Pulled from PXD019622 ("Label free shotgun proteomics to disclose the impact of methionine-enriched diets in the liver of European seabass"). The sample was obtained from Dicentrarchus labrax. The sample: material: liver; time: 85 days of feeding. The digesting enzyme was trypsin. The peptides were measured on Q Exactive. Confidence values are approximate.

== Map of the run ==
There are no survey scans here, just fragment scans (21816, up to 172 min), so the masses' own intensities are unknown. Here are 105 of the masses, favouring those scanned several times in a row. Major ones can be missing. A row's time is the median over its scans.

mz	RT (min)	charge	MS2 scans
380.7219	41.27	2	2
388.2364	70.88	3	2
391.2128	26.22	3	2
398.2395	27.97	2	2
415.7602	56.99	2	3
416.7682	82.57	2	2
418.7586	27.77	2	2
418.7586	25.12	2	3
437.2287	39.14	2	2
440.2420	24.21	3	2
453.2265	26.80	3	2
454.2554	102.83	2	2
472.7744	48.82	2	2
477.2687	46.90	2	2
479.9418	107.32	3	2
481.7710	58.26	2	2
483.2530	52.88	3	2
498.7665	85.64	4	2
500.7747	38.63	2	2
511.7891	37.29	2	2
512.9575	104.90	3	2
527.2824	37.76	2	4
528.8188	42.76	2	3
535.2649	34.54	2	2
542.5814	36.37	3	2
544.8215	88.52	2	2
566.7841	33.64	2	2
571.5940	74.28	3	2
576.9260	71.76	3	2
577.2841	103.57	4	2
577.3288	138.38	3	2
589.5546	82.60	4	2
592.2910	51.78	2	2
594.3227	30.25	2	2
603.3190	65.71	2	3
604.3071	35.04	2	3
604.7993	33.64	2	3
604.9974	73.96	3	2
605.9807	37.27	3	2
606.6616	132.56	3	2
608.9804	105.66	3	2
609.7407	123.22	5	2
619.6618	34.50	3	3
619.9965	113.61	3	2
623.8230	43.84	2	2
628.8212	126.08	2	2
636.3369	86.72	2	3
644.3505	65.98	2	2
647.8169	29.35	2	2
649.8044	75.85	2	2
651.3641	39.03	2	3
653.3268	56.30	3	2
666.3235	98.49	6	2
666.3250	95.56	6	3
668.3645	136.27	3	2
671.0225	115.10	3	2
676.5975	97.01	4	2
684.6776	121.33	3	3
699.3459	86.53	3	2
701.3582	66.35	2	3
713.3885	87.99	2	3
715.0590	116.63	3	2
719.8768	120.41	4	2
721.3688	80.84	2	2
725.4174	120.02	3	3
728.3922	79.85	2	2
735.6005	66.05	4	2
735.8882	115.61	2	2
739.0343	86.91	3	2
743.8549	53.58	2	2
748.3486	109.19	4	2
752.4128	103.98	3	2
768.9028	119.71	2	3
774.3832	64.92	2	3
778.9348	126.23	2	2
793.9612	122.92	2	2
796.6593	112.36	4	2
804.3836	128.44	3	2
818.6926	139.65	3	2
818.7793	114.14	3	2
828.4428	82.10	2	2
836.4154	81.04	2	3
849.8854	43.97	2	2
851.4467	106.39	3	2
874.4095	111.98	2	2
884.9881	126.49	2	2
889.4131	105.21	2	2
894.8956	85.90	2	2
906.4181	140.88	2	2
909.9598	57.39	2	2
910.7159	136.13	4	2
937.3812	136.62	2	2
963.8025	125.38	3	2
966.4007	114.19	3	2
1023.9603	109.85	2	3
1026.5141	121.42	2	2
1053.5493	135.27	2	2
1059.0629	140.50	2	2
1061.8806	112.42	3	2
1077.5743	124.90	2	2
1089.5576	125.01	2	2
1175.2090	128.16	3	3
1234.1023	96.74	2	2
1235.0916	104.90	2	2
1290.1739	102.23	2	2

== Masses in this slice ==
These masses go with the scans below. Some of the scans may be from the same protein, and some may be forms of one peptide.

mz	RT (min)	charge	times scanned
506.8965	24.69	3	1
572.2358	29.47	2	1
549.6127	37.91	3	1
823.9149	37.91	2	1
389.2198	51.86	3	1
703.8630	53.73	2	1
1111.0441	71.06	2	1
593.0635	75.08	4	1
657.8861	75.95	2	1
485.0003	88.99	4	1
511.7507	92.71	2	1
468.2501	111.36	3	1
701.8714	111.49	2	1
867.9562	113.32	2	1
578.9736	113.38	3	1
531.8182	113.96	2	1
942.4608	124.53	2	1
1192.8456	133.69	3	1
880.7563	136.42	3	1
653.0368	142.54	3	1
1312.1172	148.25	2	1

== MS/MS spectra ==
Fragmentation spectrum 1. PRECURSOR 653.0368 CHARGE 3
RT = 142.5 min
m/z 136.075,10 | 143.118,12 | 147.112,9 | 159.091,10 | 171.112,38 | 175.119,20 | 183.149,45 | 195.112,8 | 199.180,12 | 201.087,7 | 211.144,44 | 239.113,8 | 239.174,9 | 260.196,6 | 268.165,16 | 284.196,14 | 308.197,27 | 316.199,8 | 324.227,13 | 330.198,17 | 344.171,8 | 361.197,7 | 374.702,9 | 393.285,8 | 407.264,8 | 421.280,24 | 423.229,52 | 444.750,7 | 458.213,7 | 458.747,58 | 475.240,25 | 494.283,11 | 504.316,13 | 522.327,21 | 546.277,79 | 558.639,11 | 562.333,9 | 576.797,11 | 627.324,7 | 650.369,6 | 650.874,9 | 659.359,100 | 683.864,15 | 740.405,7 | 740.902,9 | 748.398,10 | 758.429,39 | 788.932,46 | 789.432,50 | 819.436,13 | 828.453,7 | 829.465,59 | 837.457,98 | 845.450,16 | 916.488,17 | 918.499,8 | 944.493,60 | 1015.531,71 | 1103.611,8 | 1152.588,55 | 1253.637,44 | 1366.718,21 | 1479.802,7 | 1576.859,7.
Assigned peaks: 175.119: y1 +R; 361.197: y2 +W; 475.240: y3 +N; 546.277: y4 +A; 659.359: y5 +L; 758.429: y6 +V; 829.465: y7 +A; 944.493: y8 +D; 1015.531: y9 +A; 1152.588: y10 +H; 576.797: y10²⁺; 1253.637: y11 +T; 627.324: y11²⁺; 1366.718: y12 +L; 683.864: y12²⁺; 1479.802: y13 +I; 740.405: y13²⁺; 1576.859: y14 +P; 788.932: y14²⁺; 837.457: y15²⁺ +P; 558.639: y15³⁺; 171.112: b2 +LG; 284.196: b3 +L; 344.171: y2-NH3; 458.213: y3-NH3; 828.453: y15-H2O²⁺; 143.118: a2; 183.149: internal-LP-CO; 195.112: internal-PP; 211.144: internal-LP; 239.113: internal-TH; 268.165: internal-GLP; 308.197: internal-LPP; 324.227: internal-PIL; 421.280: internal-LPPI; 522.327: internal-PPILT; 562.333: internal-PILTH; 159.091: imm W; 740.902: y13²⁺ 13C; 789.432: y14²⁺ 13C
Peptide: LGLPPILTHADAVLANWR, probability 0.99

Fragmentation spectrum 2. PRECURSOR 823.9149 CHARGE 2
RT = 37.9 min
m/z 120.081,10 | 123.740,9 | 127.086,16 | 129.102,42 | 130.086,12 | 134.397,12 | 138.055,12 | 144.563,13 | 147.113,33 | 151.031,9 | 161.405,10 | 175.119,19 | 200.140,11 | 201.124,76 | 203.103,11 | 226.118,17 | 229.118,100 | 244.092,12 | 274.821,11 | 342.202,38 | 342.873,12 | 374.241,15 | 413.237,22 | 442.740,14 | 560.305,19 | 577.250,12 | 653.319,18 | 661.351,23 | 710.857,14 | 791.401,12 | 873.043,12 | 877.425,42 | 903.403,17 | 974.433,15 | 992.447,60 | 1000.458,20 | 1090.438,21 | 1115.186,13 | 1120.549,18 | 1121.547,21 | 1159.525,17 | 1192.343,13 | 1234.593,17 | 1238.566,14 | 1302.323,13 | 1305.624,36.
Assigned peaks: 147.113: y1 +K; 374.241: y3 +NI; 560.305: y5 +GE; 661.351: y6 +T; 877.425: y8 +SE; 992.447: y9 +D; 1120.549: y10 +K; 1234.593: y11 +N; 1305.624: y12 +A; 653.319: y12²⁺; 229.118: b2 +DL; 342.202: b3 +L; 413.237: b4 +A; 129.102: y1-H2O; 130.086: y1-NH3; 974.433: y9-H2O; 201.124: a2; 244.092: internal-EN; 1121.547: y10 13C
Peptide: DLLANKDSETGENIK, probability 0.99

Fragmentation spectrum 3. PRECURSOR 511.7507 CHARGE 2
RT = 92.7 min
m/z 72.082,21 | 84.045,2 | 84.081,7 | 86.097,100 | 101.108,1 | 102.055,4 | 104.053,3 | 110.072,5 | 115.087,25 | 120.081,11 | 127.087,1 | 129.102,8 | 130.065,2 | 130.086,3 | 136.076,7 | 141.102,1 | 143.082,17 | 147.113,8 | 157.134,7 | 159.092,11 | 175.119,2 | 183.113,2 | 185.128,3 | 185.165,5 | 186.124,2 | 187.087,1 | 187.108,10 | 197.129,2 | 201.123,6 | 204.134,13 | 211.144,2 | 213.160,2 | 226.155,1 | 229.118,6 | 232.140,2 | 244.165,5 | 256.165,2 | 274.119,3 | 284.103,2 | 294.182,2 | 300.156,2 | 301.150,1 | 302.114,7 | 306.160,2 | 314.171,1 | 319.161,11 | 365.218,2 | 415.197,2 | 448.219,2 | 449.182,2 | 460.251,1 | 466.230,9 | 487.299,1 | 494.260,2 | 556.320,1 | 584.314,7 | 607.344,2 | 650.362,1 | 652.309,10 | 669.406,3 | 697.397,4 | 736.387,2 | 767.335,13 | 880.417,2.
Assigned peaks: 147.113: y1 +K; 204.134: y2 +G; 319.161: y3 +D; 466.230: y4 +F; 652.309: y5 +W; 767.335: y6 +D; 880.417: y7 +I; 143.082: b2 +AA; 256.165: b3 +I; 129.102: y1-H2O; 130.086: y1-NH3; 186.124: y2-H2O; 187.108: y2-NH3; 301.150: y3-H2O; 448.219: y4-H2O; 115.087: a2; 157.134: internal-AI-CO; 185.128: internal-AI; 201.123: internal-ID-CO; 229.118: internal-ID; 274.119: internal-DW-CO; 300.156: internal-AID; 302.114: internal-DW; 415.197: internal-IDW; 449.182: internal-DWF; 84.081: imm K-NH3; 86.097: imm L/I; 101.108: imm K; 120.081: imm F; 159.092: imm W
Peptide: AAIDWFDGK, probability 0.99

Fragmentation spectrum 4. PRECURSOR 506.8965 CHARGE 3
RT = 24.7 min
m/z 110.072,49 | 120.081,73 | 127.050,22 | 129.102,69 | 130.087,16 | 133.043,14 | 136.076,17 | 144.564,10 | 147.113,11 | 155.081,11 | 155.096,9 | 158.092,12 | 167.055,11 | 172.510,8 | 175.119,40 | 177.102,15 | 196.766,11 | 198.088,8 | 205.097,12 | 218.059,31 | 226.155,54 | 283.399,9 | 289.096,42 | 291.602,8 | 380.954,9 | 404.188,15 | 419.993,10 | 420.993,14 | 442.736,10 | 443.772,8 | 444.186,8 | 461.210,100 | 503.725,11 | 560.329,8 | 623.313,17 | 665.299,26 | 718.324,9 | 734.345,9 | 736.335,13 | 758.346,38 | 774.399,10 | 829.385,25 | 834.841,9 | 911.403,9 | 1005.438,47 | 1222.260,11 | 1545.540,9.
Assigned peaks: 175.119: y1 +R; 404.188: y4 +GGD; 461.210: y5 +G; 665.299: y7 +GF; 736.335: y8 +A; 1005.438: y11 +PGD; 218.059: b2 +C[+57.0215]G; 289.096: b3 +A; 911.403: b10; 158.092: y1-NH3; 444.186: y5-NH3; 718.324: y8-H2O; 133.043: a1; 155.081: internal-PG; 177.102: internal-GF-CO; 205.097: internal-GF; 226.155: internal-PK; 120.081: imm F
Peptide: C[+57.0215]GAPKPGDAGFGGGDR, probability 0.99

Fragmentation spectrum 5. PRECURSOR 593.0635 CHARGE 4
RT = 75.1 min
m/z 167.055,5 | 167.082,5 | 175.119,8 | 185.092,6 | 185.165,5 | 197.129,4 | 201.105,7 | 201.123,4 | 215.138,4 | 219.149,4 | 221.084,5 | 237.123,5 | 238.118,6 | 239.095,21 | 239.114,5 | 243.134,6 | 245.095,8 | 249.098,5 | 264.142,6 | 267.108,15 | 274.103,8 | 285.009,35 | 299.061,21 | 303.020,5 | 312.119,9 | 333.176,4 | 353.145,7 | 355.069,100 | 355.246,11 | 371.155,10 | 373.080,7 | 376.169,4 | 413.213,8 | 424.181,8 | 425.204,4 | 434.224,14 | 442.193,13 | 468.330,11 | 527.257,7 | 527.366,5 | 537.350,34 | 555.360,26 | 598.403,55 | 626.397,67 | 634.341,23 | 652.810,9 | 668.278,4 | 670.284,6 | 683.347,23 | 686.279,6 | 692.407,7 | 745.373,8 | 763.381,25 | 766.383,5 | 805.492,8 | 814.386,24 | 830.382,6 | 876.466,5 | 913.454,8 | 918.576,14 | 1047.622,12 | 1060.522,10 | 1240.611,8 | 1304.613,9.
Assigned peaks: none
Peptide: unknown

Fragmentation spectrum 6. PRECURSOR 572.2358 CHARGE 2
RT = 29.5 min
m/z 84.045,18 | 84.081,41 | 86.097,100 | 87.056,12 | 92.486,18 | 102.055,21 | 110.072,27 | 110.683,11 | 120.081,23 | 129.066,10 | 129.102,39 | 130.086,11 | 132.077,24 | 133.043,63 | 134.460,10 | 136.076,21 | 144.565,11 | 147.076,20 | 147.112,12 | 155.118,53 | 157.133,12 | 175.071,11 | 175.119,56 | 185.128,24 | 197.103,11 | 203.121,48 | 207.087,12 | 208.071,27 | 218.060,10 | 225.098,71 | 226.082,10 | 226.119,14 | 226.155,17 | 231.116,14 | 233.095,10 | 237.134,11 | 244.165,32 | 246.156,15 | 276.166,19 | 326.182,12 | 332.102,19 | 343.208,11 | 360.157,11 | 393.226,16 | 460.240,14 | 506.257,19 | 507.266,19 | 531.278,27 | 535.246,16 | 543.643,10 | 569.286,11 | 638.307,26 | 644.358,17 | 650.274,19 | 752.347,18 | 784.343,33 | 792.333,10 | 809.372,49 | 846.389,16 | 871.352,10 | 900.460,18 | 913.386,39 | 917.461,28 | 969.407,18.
Assigned peaks: 175.119: y1 +R; 246.156: y2 +A; 393.226: y3 +F; 507.266: y4 +N; 638.307: y5 +M; 752.347: y6 +N; 809.372: y7 +G; 969.407: y8 +C[+57.0215]; 175.071: b2 +SS; 147.076: a2; 87.056: imm N; 120.081: imm F; 133.043: imm C(cam)
Peptide: SSC[+57.0215]GNMNFAR, probability 0.99

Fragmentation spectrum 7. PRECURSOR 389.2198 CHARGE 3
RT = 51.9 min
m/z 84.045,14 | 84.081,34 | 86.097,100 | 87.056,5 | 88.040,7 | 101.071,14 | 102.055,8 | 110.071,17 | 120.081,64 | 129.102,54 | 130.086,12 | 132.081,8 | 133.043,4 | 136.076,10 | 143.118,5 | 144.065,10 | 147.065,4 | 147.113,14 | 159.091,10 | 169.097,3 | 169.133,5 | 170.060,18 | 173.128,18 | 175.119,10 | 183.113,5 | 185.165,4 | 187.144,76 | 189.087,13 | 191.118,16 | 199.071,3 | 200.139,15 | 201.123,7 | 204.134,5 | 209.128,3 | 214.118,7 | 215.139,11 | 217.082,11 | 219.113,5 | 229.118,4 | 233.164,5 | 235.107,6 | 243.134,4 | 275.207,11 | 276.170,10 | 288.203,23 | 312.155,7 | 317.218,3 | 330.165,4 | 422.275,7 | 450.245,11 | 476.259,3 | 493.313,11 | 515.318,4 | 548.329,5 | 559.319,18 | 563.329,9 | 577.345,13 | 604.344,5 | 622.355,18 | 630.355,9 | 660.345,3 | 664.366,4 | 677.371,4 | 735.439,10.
Assigned peaks: none
Peptide: no reliable match

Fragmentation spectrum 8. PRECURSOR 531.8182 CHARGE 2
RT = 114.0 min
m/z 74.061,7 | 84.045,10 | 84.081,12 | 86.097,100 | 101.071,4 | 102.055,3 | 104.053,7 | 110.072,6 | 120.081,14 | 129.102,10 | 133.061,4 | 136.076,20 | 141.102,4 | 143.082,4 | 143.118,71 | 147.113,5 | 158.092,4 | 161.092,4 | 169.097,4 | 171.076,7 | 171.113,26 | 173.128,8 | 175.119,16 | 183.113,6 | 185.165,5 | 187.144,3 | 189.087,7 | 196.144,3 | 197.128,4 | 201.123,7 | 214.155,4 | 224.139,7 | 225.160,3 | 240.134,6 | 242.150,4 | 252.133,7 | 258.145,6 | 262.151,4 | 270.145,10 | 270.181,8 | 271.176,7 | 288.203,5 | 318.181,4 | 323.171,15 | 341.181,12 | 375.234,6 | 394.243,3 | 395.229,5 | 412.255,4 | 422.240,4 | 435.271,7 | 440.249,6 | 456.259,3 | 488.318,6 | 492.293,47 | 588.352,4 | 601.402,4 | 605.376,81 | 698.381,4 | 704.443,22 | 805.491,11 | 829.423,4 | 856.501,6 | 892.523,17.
Assigned peaks: 175.119: y1 +R; 288.203: y2 +L; 435.271: y3 +F; 492.293: y4 +G; 605.376: y5 +I; 704.443: y6 +V; 805.491: y7 +T; 892.523: y8 +S; 171.113: b2 +GL; 258.145: b3 +S; 158.092: y1-NH3; 271.176: y2-NH3; 588.352: y5-NH3; 394.243: y7-H2O²⁺; 240.134: b3-H2O; 341.181: b4-H2O; 440.249: b5-H2O; 143.118: a2; 161.092: internal-ST-CO; 171.076: internal-ST-H2O; 173.128: internal-LS-CO; 183.113: internal-LS-H2O; 189.087: internal-ST; 201.123: internal-LS; 270.181: internal-VIG; 318.181: internal-IGF; 74.061: imm T; 86.097: imm L/I; 120.081: imm F
Peptide: GLSTVIGFLR, probability 0.99

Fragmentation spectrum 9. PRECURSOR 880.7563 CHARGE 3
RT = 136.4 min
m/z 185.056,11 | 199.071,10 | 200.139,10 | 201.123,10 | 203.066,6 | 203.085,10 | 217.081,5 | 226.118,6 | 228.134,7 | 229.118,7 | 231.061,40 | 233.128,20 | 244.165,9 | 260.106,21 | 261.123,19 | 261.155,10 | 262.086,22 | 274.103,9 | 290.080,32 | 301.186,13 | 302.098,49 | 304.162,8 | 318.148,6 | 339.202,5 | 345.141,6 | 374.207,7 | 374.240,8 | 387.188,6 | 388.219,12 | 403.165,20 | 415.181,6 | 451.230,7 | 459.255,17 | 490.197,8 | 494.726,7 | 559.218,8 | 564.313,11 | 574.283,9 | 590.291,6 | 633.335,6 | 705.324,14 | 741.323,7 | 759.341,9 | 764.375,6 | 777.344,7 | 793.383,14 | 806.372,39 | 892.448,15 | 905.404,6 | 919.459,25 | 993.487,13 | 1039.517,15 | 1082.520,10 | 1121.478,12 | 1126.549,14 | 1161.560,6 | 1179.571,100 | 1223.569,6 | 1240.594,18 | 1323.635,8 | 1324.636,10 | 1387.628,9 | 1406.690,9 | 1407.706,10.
Assigned peaks: 244.165: y2 +PK; 301.186: y3 +G; 388.219: y4 +S; 459.255: y5 +A; 574.283: y6 +D; 705.324: y7 +M; 806.372: y8 +T; 919.459: y9 +L; 1082.520: y10 +Y; 1179.571: y11 +P; 590.291: y11²⁺; 1406.690: y13 +NL; 290.080: b2 +C[+57.0215]E; 403.165: b3 +L; 490.197: b4 +S; 777.344: b7 +SSL; 905.404: b8 +Q; 1121.478: b10 +TD; 451.230: y9-H2O²⁺; 1161.560: y11-H2O; 559.218: b5-H2O; 759.341: b7-H2O; 262.086: a2; 199.071: internal-TD-H2O; 200.139: internal-IN-CO; 201.123: internal-LS; 217.081: internal-TD; 228.134: internal-IN; 229.118: internal-DI; 233.128: internal-PY-CO; 261.123: internal-PY; 274.103: internal-DAS; 345.141: internal-QTD; 374.207: internal-LPY; 1407.706: y13 13C
Peptide: C[+57.0215]ELSSSLQTDINLPYLTMDASGPK, probability 0.99

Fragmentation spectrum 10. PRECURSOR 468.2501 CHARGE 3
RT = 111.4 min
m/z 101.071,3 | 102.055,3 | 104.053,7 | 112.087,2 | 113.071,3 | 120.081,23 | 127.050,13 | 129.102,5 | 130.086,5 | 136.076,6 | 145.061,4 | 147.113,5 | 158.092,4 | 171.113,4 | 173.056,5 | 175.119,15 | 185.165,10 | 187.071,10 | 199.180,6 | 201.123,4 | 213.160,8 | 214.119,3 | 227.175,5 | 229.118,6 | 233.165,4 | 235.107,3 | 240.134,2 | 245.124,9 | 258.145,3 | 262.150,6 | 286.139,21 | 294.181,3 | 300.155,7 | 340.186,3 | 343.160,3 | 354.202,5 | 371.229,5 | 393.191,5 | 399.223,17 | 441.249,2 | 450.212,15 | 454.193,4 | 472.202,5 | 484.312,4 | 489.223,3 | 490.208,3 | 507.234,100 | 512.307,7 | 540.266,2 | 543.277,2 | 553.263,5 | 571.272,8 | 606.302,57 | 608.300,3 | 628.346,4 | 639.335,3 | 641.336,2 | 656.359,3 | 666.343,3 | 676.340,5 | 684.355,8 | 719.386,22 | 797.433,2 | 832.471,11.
Assigned peaks: 175.119: y1 +R; 262.150: y2 +S; 393.191: y3 +M; 450.212: y4 +G; 507.234: y5 +G; 606.302: y6 +V; 719.386: y7 +L; 832.471: y8 +L; 173.056: b2 +GD; 286.139: b3 +I; 343.160: b4 +G; 472.202: b5 +E; 571.272: b6 +V; 684.355: b7 +L; 797.433: b8 +L; 158.092: y1-NH3; 245.124: y2-NH3; 489.223: y5-H2O; 490.208: y5-NH3; 454.193: b5-H2O; 553.263: b6-H2O; 666.343: b7-H2O; 145.061: a2; 258.145: a3; 543.277: a6; 656.359: a7; 171.113: internal-IG; 185.165: internal-VL-CO; 187.071: internal-GE; 199.180: internal-LL-CO; 201.123: internal-DI-CO; 213.160: internal-VL; 214.119: internal-VGG; 227.175: internal-LL; 229.118: internal-DI; 300.155: internal-IGE; 399.223: internal-IGEV; 102.055: imm E; 104.053: imm M; 112.087: imm R-NH3
Peptide: GDIGEVLLVGGMSR, probability 0.99

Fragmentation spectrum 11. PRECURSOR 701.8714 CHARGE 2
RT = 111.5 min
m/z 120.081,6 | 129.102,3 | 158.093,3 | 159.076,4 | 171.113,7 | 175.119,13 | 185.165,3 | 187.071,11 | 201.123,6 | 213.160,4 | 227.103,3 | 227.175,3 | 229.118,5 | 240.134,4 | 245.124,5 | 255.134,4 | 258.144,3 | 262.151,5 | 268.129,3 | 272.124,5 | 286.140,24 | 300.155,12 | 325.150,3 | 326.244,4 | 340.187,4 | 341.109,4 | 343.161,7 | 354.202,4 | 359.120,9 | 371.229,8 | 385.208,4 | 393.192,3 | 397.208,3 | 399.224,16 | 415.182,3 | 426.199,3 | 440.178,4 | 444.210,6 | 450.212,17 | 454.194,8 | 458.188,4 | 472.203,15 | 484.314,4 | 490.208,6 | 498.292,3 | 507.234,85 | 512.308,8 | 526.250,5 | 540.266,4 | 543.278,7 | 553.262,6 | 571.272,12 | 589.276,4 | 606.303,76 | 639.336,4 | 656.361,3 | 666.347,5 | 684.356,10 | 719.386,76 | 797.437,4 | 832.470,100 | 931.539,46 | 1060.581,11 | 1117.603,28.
The same neutral mass as scan 10, at another charge and at about the same time. Recurring here: scan 10's y1, y2, y3, y4, y5, y6, y7 and y8.
Assigned peaks: 175.119: y1 +R; 262.151: y2 +S; 393.192: y3 +M; 450.212: y4 +G; 507.234: y5 +G; 606.303: y6 +V; 719.386: y7 +L; 832.470: y8 +L; 931.539: y9 +V; 1060.581: y10 +E; 1117.603: y11 +G; 286.140: b3 +GDI; 343.161: b4 +G; 472.203: b5 +E; 571.272: b6 +V; 684.356: b7 +L; 797.437: b8 +L; 158.093: y1-NH3; 245.124: y2-NH3; 490.208: y5-NH3; 589.276: y6-NH3; 268.129: b3-H2O; 325.150: b4-H2O; 454.194: b5-H2O; 553.262: b6-H2O; 666.347: b7-H2O; 258.144: a3; 444.210: a5; 543.278: a6; 656.361: a7; 159.076: internal-GE-CO; 171.113: internal-IG; 185.165: internal-VL-CO; 187.071: internal-GE; 201.123: internal-DI-CO; 213.160: internal-VL; 227.175: internal-LL; 229.118: internal-DI; 300.155: internal-IGE; 326.244: internal-VLL; 399.224: internal-IGEV; 415.182: internal-DIGE
Peptide: GDIGEVLLVGGMSR, probability 0.99

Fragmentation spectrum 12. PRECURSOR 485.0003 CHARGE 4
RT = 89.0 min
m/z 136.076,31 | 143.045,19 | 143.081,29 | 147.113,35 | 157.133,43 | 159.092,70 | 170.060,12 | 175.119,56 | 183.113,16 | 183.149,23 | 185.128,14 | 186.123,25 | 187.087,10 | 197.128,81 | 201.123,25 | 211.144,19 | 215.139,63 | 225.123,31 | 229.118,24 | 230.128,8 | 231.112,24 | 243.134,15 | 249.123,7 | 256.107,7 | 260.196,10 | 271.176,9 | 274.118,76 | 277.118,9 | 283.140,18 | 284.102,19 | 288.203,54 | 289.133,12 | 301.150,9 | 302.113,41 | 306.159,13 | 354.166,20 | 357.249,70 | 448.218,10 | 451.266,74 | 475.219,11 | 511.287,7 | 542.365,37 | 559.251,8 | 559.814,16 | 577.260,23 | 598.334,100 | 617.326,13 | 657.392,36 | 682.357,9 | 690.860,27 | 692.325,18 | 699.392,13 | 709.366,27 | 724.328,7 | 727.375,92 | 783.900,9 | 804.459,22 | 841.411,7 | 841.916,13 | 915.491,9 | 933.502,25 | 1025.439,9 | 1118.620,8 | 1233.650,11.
Compared with scan 3, this peptide measures about 914.49 Da heavier. The peaks in common include scan 3's b2 and y1. Shifted by that mass: that scan's y2 to 1118.620 (y10 here), y3 to 1233.650 (y11 here).
Assigned peaks: 147.113: y1 +K; 260.196: y2 +I; 357.249: y3 +P; 542.365: y5 +GK; 657.392: y6 +N[+0.9840]; 804.459: y7 +F; 933.502: y8 +E; 1118.620: y10 +GK; 559.814: y10²⁺; 1233.650: y11 +D; 617.326: y11²⁺; 690.860: y12²⁺ +F; 783.900: y13²⁺ +W; 841.411: y14²⁺ +D; 143.081: b2 +AA; 915.491: y8-H2O; 301.150: internal-DGK; 448.218: internal-FDGK; 159.092: imm W; 841.916: y14²⁺ 13C
Peptide: AAIDWFDGKEFN[+0.9840]GKPIK, probability 0.99

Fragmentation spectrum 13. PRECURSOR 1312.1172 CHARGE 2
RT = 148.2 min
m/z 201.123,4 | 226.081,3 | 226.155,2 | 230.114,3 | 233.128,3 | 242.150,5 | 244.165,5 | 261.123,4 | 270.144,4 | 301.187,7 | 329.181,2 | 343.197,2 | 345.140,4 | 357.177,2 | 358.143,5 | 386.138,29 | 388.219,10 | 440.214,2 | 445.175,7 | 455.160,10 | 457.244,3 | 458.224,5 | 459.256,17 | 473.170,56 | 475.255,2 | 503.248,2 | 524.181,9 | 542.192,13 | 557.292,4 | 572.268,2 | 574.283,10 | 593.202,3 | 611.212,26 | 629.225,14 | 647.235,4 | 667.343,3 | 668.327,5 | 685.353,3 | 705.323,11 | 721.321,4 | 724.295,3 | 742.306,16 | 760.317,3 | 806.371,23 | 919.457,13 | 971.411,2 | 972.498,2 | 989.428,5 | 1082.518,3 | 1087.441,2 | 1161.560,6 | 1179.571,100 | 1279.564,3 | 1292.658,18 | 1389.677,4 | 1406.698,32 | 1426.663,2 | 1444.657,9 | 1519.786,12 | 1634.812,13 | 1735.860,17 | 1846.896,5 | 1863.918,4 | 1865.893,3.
Relative to scan 9, this peptide measures about 17.03 Da lighter. The peaks in common include that scan's y5, y6, y7, y8, y9, y10, y11 and y13. Moved by the same mass: scan 9's b3 to 386.138, b4 to 473.170, b7 to 760.317.
Assigned peaks: 244.165: y2 +PK; 301.187: y3 +G; 388.219: y4 +S; 459.256: y5 +A; 574.283: y6 +D; 705.323: y7 +M; 806.371: y8 +T; 919.457: y9 +L; 1082.518: y10 +Y; 1179.571: y11 +P; 1292.658: y12 +L; 1406.698: y13 +N; 1519.786: y14 +I; 1634.812: y15 +D; 1735.860: y16 +T; 1863.918: y17 +Q; 386.138: b3 +C[+39.9949]EL; 473.170: b4 +S; 647.235: b6 +SS; 760.317: b7 +L; 989.428: b9 +QT; 1444.657: b13; 226.155: y2-H2O; 1161.560: y11-H2O; 1389.677: y13-NH3; 1846.896: y17-NH3; 455.160: b4-H2O; 542.192: b5-H2O; 629.225: b6-H2O; 742.306: b7-H2O; 971.411: b9-H2O; 1426.663: b13-H2O; 358.143: a3; 445.175: a4; 201.123: internal-LS; 230.114: internal-QT; 233.128: internal-PY-CO; 242.150: internal-LQ; 261.123: internal-PY; 329.181: internal-SLQ; 343.197: internal-LQT; 345.140: internal-QTD; 458.224: internal-LQTD; 475.255: internal-PYLT; 721.321: internal-PYLTMD
Peptide: C[+39.9949]ELSSSLQTDINLPYLTMDASGPK, probability 0.70; else another sequence or form, probability 0.30

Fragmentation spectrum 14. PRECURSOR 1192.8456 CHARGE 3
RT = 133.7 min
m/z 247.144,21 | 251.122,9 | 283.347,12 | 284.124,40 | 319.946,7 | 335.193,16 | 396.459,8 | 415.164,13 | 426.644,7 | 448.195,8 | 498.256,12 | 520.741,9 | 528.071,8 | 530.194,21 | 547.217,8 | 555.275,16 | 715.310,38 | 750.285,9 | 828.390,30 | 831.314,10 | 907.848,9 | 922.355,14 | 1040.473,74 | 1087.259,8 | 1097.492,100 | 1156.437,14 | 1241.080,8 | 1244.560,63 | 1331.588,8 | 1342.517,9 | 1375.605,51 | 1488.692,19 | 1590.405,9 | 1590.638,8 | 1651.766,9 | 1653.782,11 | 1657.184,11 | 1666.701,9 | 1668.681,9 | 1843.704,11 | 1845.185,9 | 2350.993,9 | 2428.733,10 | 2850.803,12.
Assigned peaks: none
Peptide: none found

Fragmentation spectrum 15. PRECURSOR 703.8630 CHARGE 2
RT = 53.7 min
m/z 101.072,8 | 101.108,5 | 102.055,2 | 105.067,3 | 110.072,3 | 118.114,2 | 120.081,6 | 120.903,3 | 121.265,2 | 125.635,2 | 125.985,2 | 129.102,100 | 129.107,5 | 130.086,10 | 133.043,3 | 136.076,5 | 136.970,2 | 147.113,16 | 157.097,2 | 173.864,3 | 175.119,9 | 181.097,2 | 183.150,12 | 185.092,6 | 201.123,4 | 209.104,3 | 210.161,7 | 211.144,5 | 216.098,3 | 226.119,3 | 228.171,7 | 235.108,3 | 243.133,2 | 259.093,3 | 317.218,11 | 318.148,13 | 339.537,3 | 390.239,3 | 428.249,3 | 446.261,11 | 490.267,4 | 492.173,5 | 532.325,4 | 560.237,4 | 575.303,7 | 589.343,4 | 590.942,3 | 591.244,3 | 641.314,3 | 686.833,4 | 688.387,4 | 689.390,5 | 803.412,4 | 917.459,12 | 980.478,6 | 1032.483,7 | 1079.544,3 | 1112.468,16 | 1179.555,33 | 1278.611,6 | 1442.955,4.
Assigned peaks: 147.113: y1 +K; 317.218: y3 +GL; 446.261: y4 +E; 575.303: y5 +E; 688.387: y6 +I; 803.412: y7 +D; 917.459: y8 +N; 1032.483: y9 +D; 1179.555: y10 +F; 1278.611: y11 +V; 228.171: b2 +KV; 490.267: b4 +FD; 129.102: y1-H2O; 130.086: y1-NH3; 428.249: y4-H2O; 210.161: b2-H2O; 211.144: b2-NH3; 101.108: a1; 492.173: internal-FDND; 102.055: imm E; 120.081: imm F
Peptide: KVFDNDIEEGLK, probability 0.99

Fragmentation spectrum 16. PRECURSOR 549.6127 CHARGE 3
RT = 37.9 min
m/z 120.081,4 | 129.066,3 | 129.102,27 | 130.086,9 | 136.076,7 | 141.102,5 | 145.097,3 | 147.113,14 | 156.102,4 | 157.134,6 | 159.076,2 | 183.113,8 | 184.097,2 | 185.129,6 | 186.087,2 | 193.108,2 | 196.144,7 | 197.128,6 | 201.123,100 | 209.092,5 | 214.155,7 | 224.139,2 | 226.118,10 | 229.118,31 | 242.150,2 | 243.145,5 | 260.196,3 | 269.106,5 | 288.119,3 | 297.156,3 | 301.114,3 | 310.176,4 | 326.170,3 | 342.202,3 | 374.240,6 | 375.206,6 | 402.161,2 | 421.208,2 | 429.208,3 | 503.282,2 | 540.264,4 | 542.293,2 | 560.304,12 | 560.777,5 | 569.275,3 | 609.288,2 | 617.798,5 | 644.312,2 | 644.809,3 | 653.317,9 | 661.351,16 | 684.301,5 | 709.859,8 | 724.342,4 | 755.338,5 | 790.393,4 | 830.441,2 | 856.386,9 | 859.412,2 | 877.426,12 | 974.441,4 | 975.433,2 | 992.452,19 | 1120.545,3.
The same neutral mass as scan 2, at another charge and at about the same time. Shared peaks include that scan's y1, y3, y5, y6, y8, y9, y10 and y12²⁺.
Assigned peaks: 147.113: y1 +K; 260.196: y2 +I; 374.240: y3 +N; 503.282: y4 +E; 560.304: y5 +G; 661.351: y6 +T; 790.393: y7 +E; 877.426: y8 +S; 992.452: y9 +D; 1120.545: y10 +K; 560.777: y10²⁺; 617.798: y11²⁺ +N; 653.317: y12²⁺ +A; 709.859: y13²⁺ +L; 229.118: b2 +DL; 342.202: b3 +L; 129.102: y1-H2O; 130.086: y1-NH3; 542.293: y5-H2O; 859.412: y8-H2O; 974.441: y9-H2O; 975.433: y9-NH3; 609.288: y11-NH3²⁺; 644.312: y12-H2O²⁺; 644.809: y12-NH3²⁺; 201.123: a2; 157.134: internal-LA-CO; 159.076: internal-TG; 185.129: internal-LA; 186.087: internal-AN; 243.145: internal-NK; 288.119: internal-ETG; 301.114: internal-GEN; 402.161: internal-TGEN; 429.208: internal-ANKD
Peptide: DLLANKDSETGENIK, probability 0.99
Looks chimeric with: QITADMQYK (2+, m/z 549.27): 242.150: b2; 310.176: y2; 569.275: y4; 684.301: y5; 755.338: y6; 856.386: y7

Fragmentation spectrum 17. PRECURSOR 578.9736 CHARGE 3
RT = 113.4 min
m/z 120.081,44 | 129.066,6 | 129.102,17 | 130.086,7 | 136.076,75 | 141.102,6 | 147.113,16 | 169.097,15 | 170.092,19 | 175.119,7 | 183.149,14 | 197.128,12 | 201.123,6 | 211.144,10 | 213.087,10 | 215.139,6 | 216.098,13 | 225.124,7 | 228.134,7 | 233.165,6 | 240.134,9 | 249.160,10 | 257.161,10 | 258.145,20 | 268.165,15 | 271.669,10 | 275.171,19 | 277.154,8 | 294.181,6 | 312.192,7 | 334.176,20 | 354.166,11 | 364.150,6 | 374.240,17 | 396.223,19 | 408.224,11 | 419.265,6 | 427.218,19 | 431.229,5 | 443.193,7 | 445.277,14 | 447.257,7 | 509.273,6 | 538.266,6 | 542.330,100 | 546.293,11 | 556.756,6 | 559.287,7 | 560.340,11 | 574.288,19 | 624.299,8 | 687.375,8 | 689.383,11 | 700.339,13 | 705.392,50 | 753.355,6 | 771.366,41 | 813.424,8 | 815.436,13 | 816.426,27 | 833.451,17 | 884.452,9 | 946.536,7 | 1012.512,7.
Assigned peaks: 147.113: y1 +K; 275.171: y2 +Q; 374.240: y3 +V; 445.277: y4 +A; 542.330: y5 +P; 271.669: y5²⁺; 705.392: y6 +Y; 833.451: y7 +Q; 946.536: y8 +I; 216.098: b3 +GGT; 129.102: y1-H2O; 130.086: y1-NH3; 257.161: y2-H2O; 258.145: y2-NH3; 816.426: y7-NH3; 408.224: b5-H2O; 509.273: b6-H2O; 624.299: b7-H2O; 771.366: b8-H2O; 884.452: b9-H2O; 1012.512: b10-H2O; 141.102: internal-PA-CO; 169.097: internal-PA; 183.149: internal-PL-CO; 197.128: internal-LT-H2O; 211.144: internal-PL; 215.139: internal-LT; 228.134: internal-VQ; 268.165: internal-PAV; 294.181: internal-TPL-H2O; 312.192: internal-TPL; 364.150: internal-TDF; 396.223: internal-PAVQ; 427.218: internal-PLTD; 431.229: internal-YPAV; 574.288: internal-PLTDF; 687.375: internal-PLTDFI; 120.081: imm F; 136.076: imm Y
Peptide: GGTPLTDFIQYPAVQK, probability 0.99

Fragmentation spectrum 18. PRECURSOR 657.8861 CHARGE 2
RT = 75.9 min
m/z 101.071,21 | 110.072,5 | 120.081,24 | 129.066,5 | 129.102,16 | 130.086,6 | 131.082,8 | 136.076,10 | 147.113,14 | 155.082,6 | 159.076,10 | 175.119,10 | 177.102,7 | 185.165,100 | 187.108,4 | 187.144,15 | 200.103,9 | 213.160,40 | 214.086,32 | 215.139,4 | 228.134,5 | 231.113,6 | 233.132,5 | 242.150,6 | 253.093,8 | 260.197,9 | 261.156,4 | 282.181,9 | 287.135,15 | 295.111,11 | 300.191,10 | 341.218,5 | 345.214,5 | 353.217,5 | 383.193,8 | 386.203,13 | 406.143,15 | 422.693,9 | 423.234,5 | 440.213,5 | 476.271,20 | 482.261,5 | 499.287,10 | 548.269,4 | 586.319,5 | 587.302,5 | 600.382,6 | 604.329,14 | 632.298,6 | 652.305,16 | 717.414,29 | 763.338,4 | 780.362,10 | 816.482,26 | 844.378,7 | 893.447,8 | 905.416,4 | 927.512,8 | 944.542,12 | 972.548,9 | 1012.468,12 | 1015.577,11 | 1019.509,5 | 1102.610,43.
Assigned peaks: 147.113: y1 +K; 260.197: y2 +L; 476.271: y4 +SE; 604.329: y5 +Q; 717.414: y6 +L; 816.482: y7 +V; 944.542: y8 +Q; 1015.577: y9 +A; 1102.610: y10 +S; 213.160: b2 +IV; 300.191: b3 +S; 499.287: b5 +AQ; 129.102: y1-H2O; 130.086: y1-NH3; 586.319: y5-H2O; 587.302: y5-NH3; 927.512: y8-NH3; 282.181: b3-H2O; 353.217: b4-H2O; 482.261: b5-NH3; 185.165: a2; 131.082: internal-SA-CO; 159.076: internal-SA; 187.108: internal-VS; 200.103: internal-AQ; 228.134: internal-QV; 242.150: internal-LQ; 287.135: internal-SAQ; 341.218: internal-QVL; 386.203: internal-VSAQ; 101.071: imm Q
Peptide: IVSAQVLQSELK, probability 0.99

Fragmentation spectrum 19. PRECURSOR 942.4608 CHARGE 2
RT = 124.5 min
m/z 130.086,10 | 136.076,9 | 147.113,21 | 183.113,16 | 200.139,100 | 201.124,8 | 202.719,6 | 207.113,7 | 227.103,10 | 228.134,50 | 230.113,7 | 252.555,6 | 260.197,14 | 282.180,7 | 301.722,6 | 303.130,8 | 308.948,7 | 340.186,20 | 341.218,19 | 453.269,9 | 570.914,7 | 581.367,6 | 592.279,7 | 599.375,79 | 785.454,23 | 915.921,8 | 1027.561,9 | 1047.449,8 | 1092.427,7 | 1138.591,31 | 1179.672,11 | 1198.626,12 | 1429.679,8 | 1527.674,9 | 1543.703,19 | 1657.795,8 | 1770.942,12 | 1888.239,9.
Assigned peaks: 147.113: y1 +K; 260.197: y2 +L; 599.375: y5 +PEL; 785.454: y6 +W; 1027.561: y8 +NQ; 1198.626: y10 +GN; 1543.703: y13 +DDD; 228.134: b2 +NL; 341.218: b3 +I; 130.086: y1-NH3; 581.367: y5-H2O; 200.139: a2; 227.103: internal-PE; 340.186: internal-PEL; 453.269: internal-PELL
Peptide: NLIDDDGNNQWPELLK, probability 0.99

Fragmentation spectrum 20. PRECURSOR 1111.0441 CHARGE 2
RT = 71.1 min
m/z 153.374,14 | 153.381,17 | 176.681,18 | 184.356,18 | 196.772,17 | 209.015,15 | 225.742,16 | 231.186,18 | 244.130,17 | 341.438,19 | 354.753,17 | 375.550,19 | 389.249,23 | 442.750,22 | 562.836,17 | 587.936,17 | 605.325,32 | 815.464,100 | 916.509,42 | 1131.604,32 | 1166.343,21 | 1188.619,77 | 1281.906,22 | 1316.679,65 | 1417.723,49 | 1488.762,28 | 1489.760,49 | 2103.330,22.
Assigned peaks: 389.249: y3 +TLR; 605.325: y5 +SE; 815.464: y7 +PL; 916.509: y8 +T; 1131.604: y10 +SQ; 1188.619: y11 +G; 1316.679: y12 +Q; 1417.723: y13 +T; 1488.762: y14 +A; 244.130: b3 +VGS; 1489.760: y14 13C
Peptide: VGSVTC[+57.0215]EATQGSQTPLSETLR, probability 0.99

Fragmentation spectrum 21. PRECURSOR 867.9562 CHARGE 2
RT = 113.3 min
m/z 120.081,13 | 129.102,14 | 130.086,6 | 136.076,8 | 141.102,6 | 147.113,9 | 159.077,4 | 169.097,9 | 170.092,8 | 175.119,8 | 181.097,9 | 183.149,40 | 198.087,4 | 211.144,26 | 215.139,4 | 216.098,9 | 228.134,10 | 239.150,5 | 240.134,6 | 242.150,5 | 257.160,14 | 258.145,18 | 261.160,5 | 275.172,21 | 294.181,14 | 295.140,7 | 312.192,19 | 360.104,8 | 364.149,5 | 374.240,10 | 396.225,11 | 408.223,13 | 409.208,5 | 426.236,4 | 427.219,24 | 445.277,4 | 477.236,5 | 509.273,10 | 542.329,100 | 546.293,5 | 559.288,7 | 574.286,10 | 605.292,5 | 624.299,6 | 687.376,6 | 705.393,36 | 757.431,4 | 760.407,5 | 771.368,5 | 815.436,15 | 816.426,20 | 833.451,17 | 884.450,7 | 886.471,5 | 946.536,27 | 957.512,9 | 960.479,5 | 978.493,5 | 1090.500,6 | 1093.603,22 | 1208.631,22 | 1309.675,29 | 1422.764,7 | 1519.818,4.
Same neutral mass as scan 17, in a different charge state and at about the same time. Recurring here: that scan's y1, y2, y3, y4, y5, y6, y7 and y8.
Assigned peaks: 147.113: y1 +K; 275.172: y2 +Q; 374.240: y3 +V; 445.277: y4 +A; 542.329: y5 +P; 705.393: y6 +Y; 833.451: y7 +Q; 946.536: y8 +I; 1093.603: y9 +F; 1208.631: y10 +D; 1309.675: y11 +T; 1422.764: y12 +L; 1519.818: y13 +P; 760.407: y13²⁺; 216.098: b3 +GGT; 426.236: b5 +PL; 129.102: y1-H2O; 130.086: y1-NH3; 257.160: y2-H2O; 258.145: y2-NH3; 816.426: y7-NH3; 198.087: b3-H2O; 295.140: b4-H2O; 408.223: b5-H2O; 509.273: b6-H2O; 624.299: b7-H2O; 771.368: b8-H2O; 884.450: b9-H2O; 141.102: internal-PA-CO; 159.077: internal-GT; 169.097: internal-PA; 183.149: internal-PL-CO; 211.144: internal-PL; 215.139: internal-LT; 228.134: internal-VQ; 242.150: internal-IQ; 261.160: internal-FI; 294.181: internal-TPL-H2O; 312.192: internal-TPL; 364.149: internal-TDF; 396.225: internal-PAVQ; 427.219: internal-PLTD; 477.236: internal-LTDF; 574.286: internal-PLTDF; 120.081: imm F; 136.076: imm Y
Peptide: GGTPLTDFIQYPAVQK, probability 0.99

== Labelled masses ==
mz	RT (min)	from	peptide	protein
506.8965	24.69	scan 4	C[+57.0215]GAPKPGDAGFGGGDR	TAF15 RNA polymerase II, TATA box binding protein (TBP)-associated factor (A0A8C4E7Q0)
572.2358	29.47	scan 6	SSC[+57.0215]GNMNFAR	TAF15 RNA polymerase II, TATA box binding protein (TBP)-associated factor (A0A8C4E7Q0)
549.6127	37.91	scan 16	DLLANKDSETGENIK	hspa9
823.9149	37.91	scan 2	DLLANKDSETGENIK	hspa9
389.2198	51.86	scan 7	not assigned	-
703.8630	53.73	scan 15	KVFDNDIEEGLK	eif2s2
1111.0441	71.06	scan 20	VGSVTC[+57.0215]EATQGSQTPLSETLR	Ig-like domain-containing protein (A0A8C4I410)
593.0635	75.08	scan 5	not assigned	-
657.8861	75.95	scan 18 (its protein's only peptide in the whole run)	IVSAQVLQSELK	TDO2 (rests on one peptide)
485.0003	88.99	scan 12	AAIDWFDGKEFN[+0.9840]GKPIK	TAF15 RNA polymerase II, TATA box binding protein (TBP)-associated factor (A0A8C4E7Q0)
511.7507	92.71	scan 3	AAIDWFDGK	TAF15 RNA polymerase II, TATA box binding protein (TBP)-associated factor (A0A8C4E7Q0)
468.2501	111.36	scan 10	GDIGEVLLVGGMSR	hspa9
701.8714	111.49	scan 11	GDIGEVLLVGGMSR	hspa9
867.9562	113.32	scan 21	GGTPLTDFIQYPAVQK	Ig-like domain-containing protein (A0A8C4IS96)
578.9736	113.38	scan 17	GGTPLTDFIQYPAVQK	Ig-like domain-containing protein (A0A8C4IS96)
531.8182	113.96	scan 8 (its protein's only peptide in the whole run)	GLSTVIGFLR	dhrs13b.2 (rests on one peptide)
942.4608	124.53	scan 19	NLIDDDGNNQWPELLK	kpnb3
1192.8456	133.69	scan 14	not assigned	-
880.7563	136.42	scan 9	C[+57.0215]ELSSSLQTDINLPYLTMDASGPK	hspa9
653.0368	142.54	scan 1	LGLPPILTHADAVLANWR	ido1
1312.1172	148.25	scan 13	C[+39.9949]ELSSSLQTDINLPYLTMDASGPK (uncertain)	hspa9, if the peptide is right

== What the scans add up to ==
- Scans 2, 9, 10, 11 and 16: 3 peptides of Stress-70 protein, mitochondrial (hspa9, A0A8C4HGC6). These scans cover residues 317-340, 378-391 and 620-634 of its 685 residues. Scan 13 may belong here too.
- Scans 3, 4, 6 and 12: 4 peptides of TAF15 RNA polymerase II, TATA box binding protein (TBP)-associated factor (A0A8C4E7Q0). These scans cover residues 261-277, 333-342 and 349-364 of its 425 residues.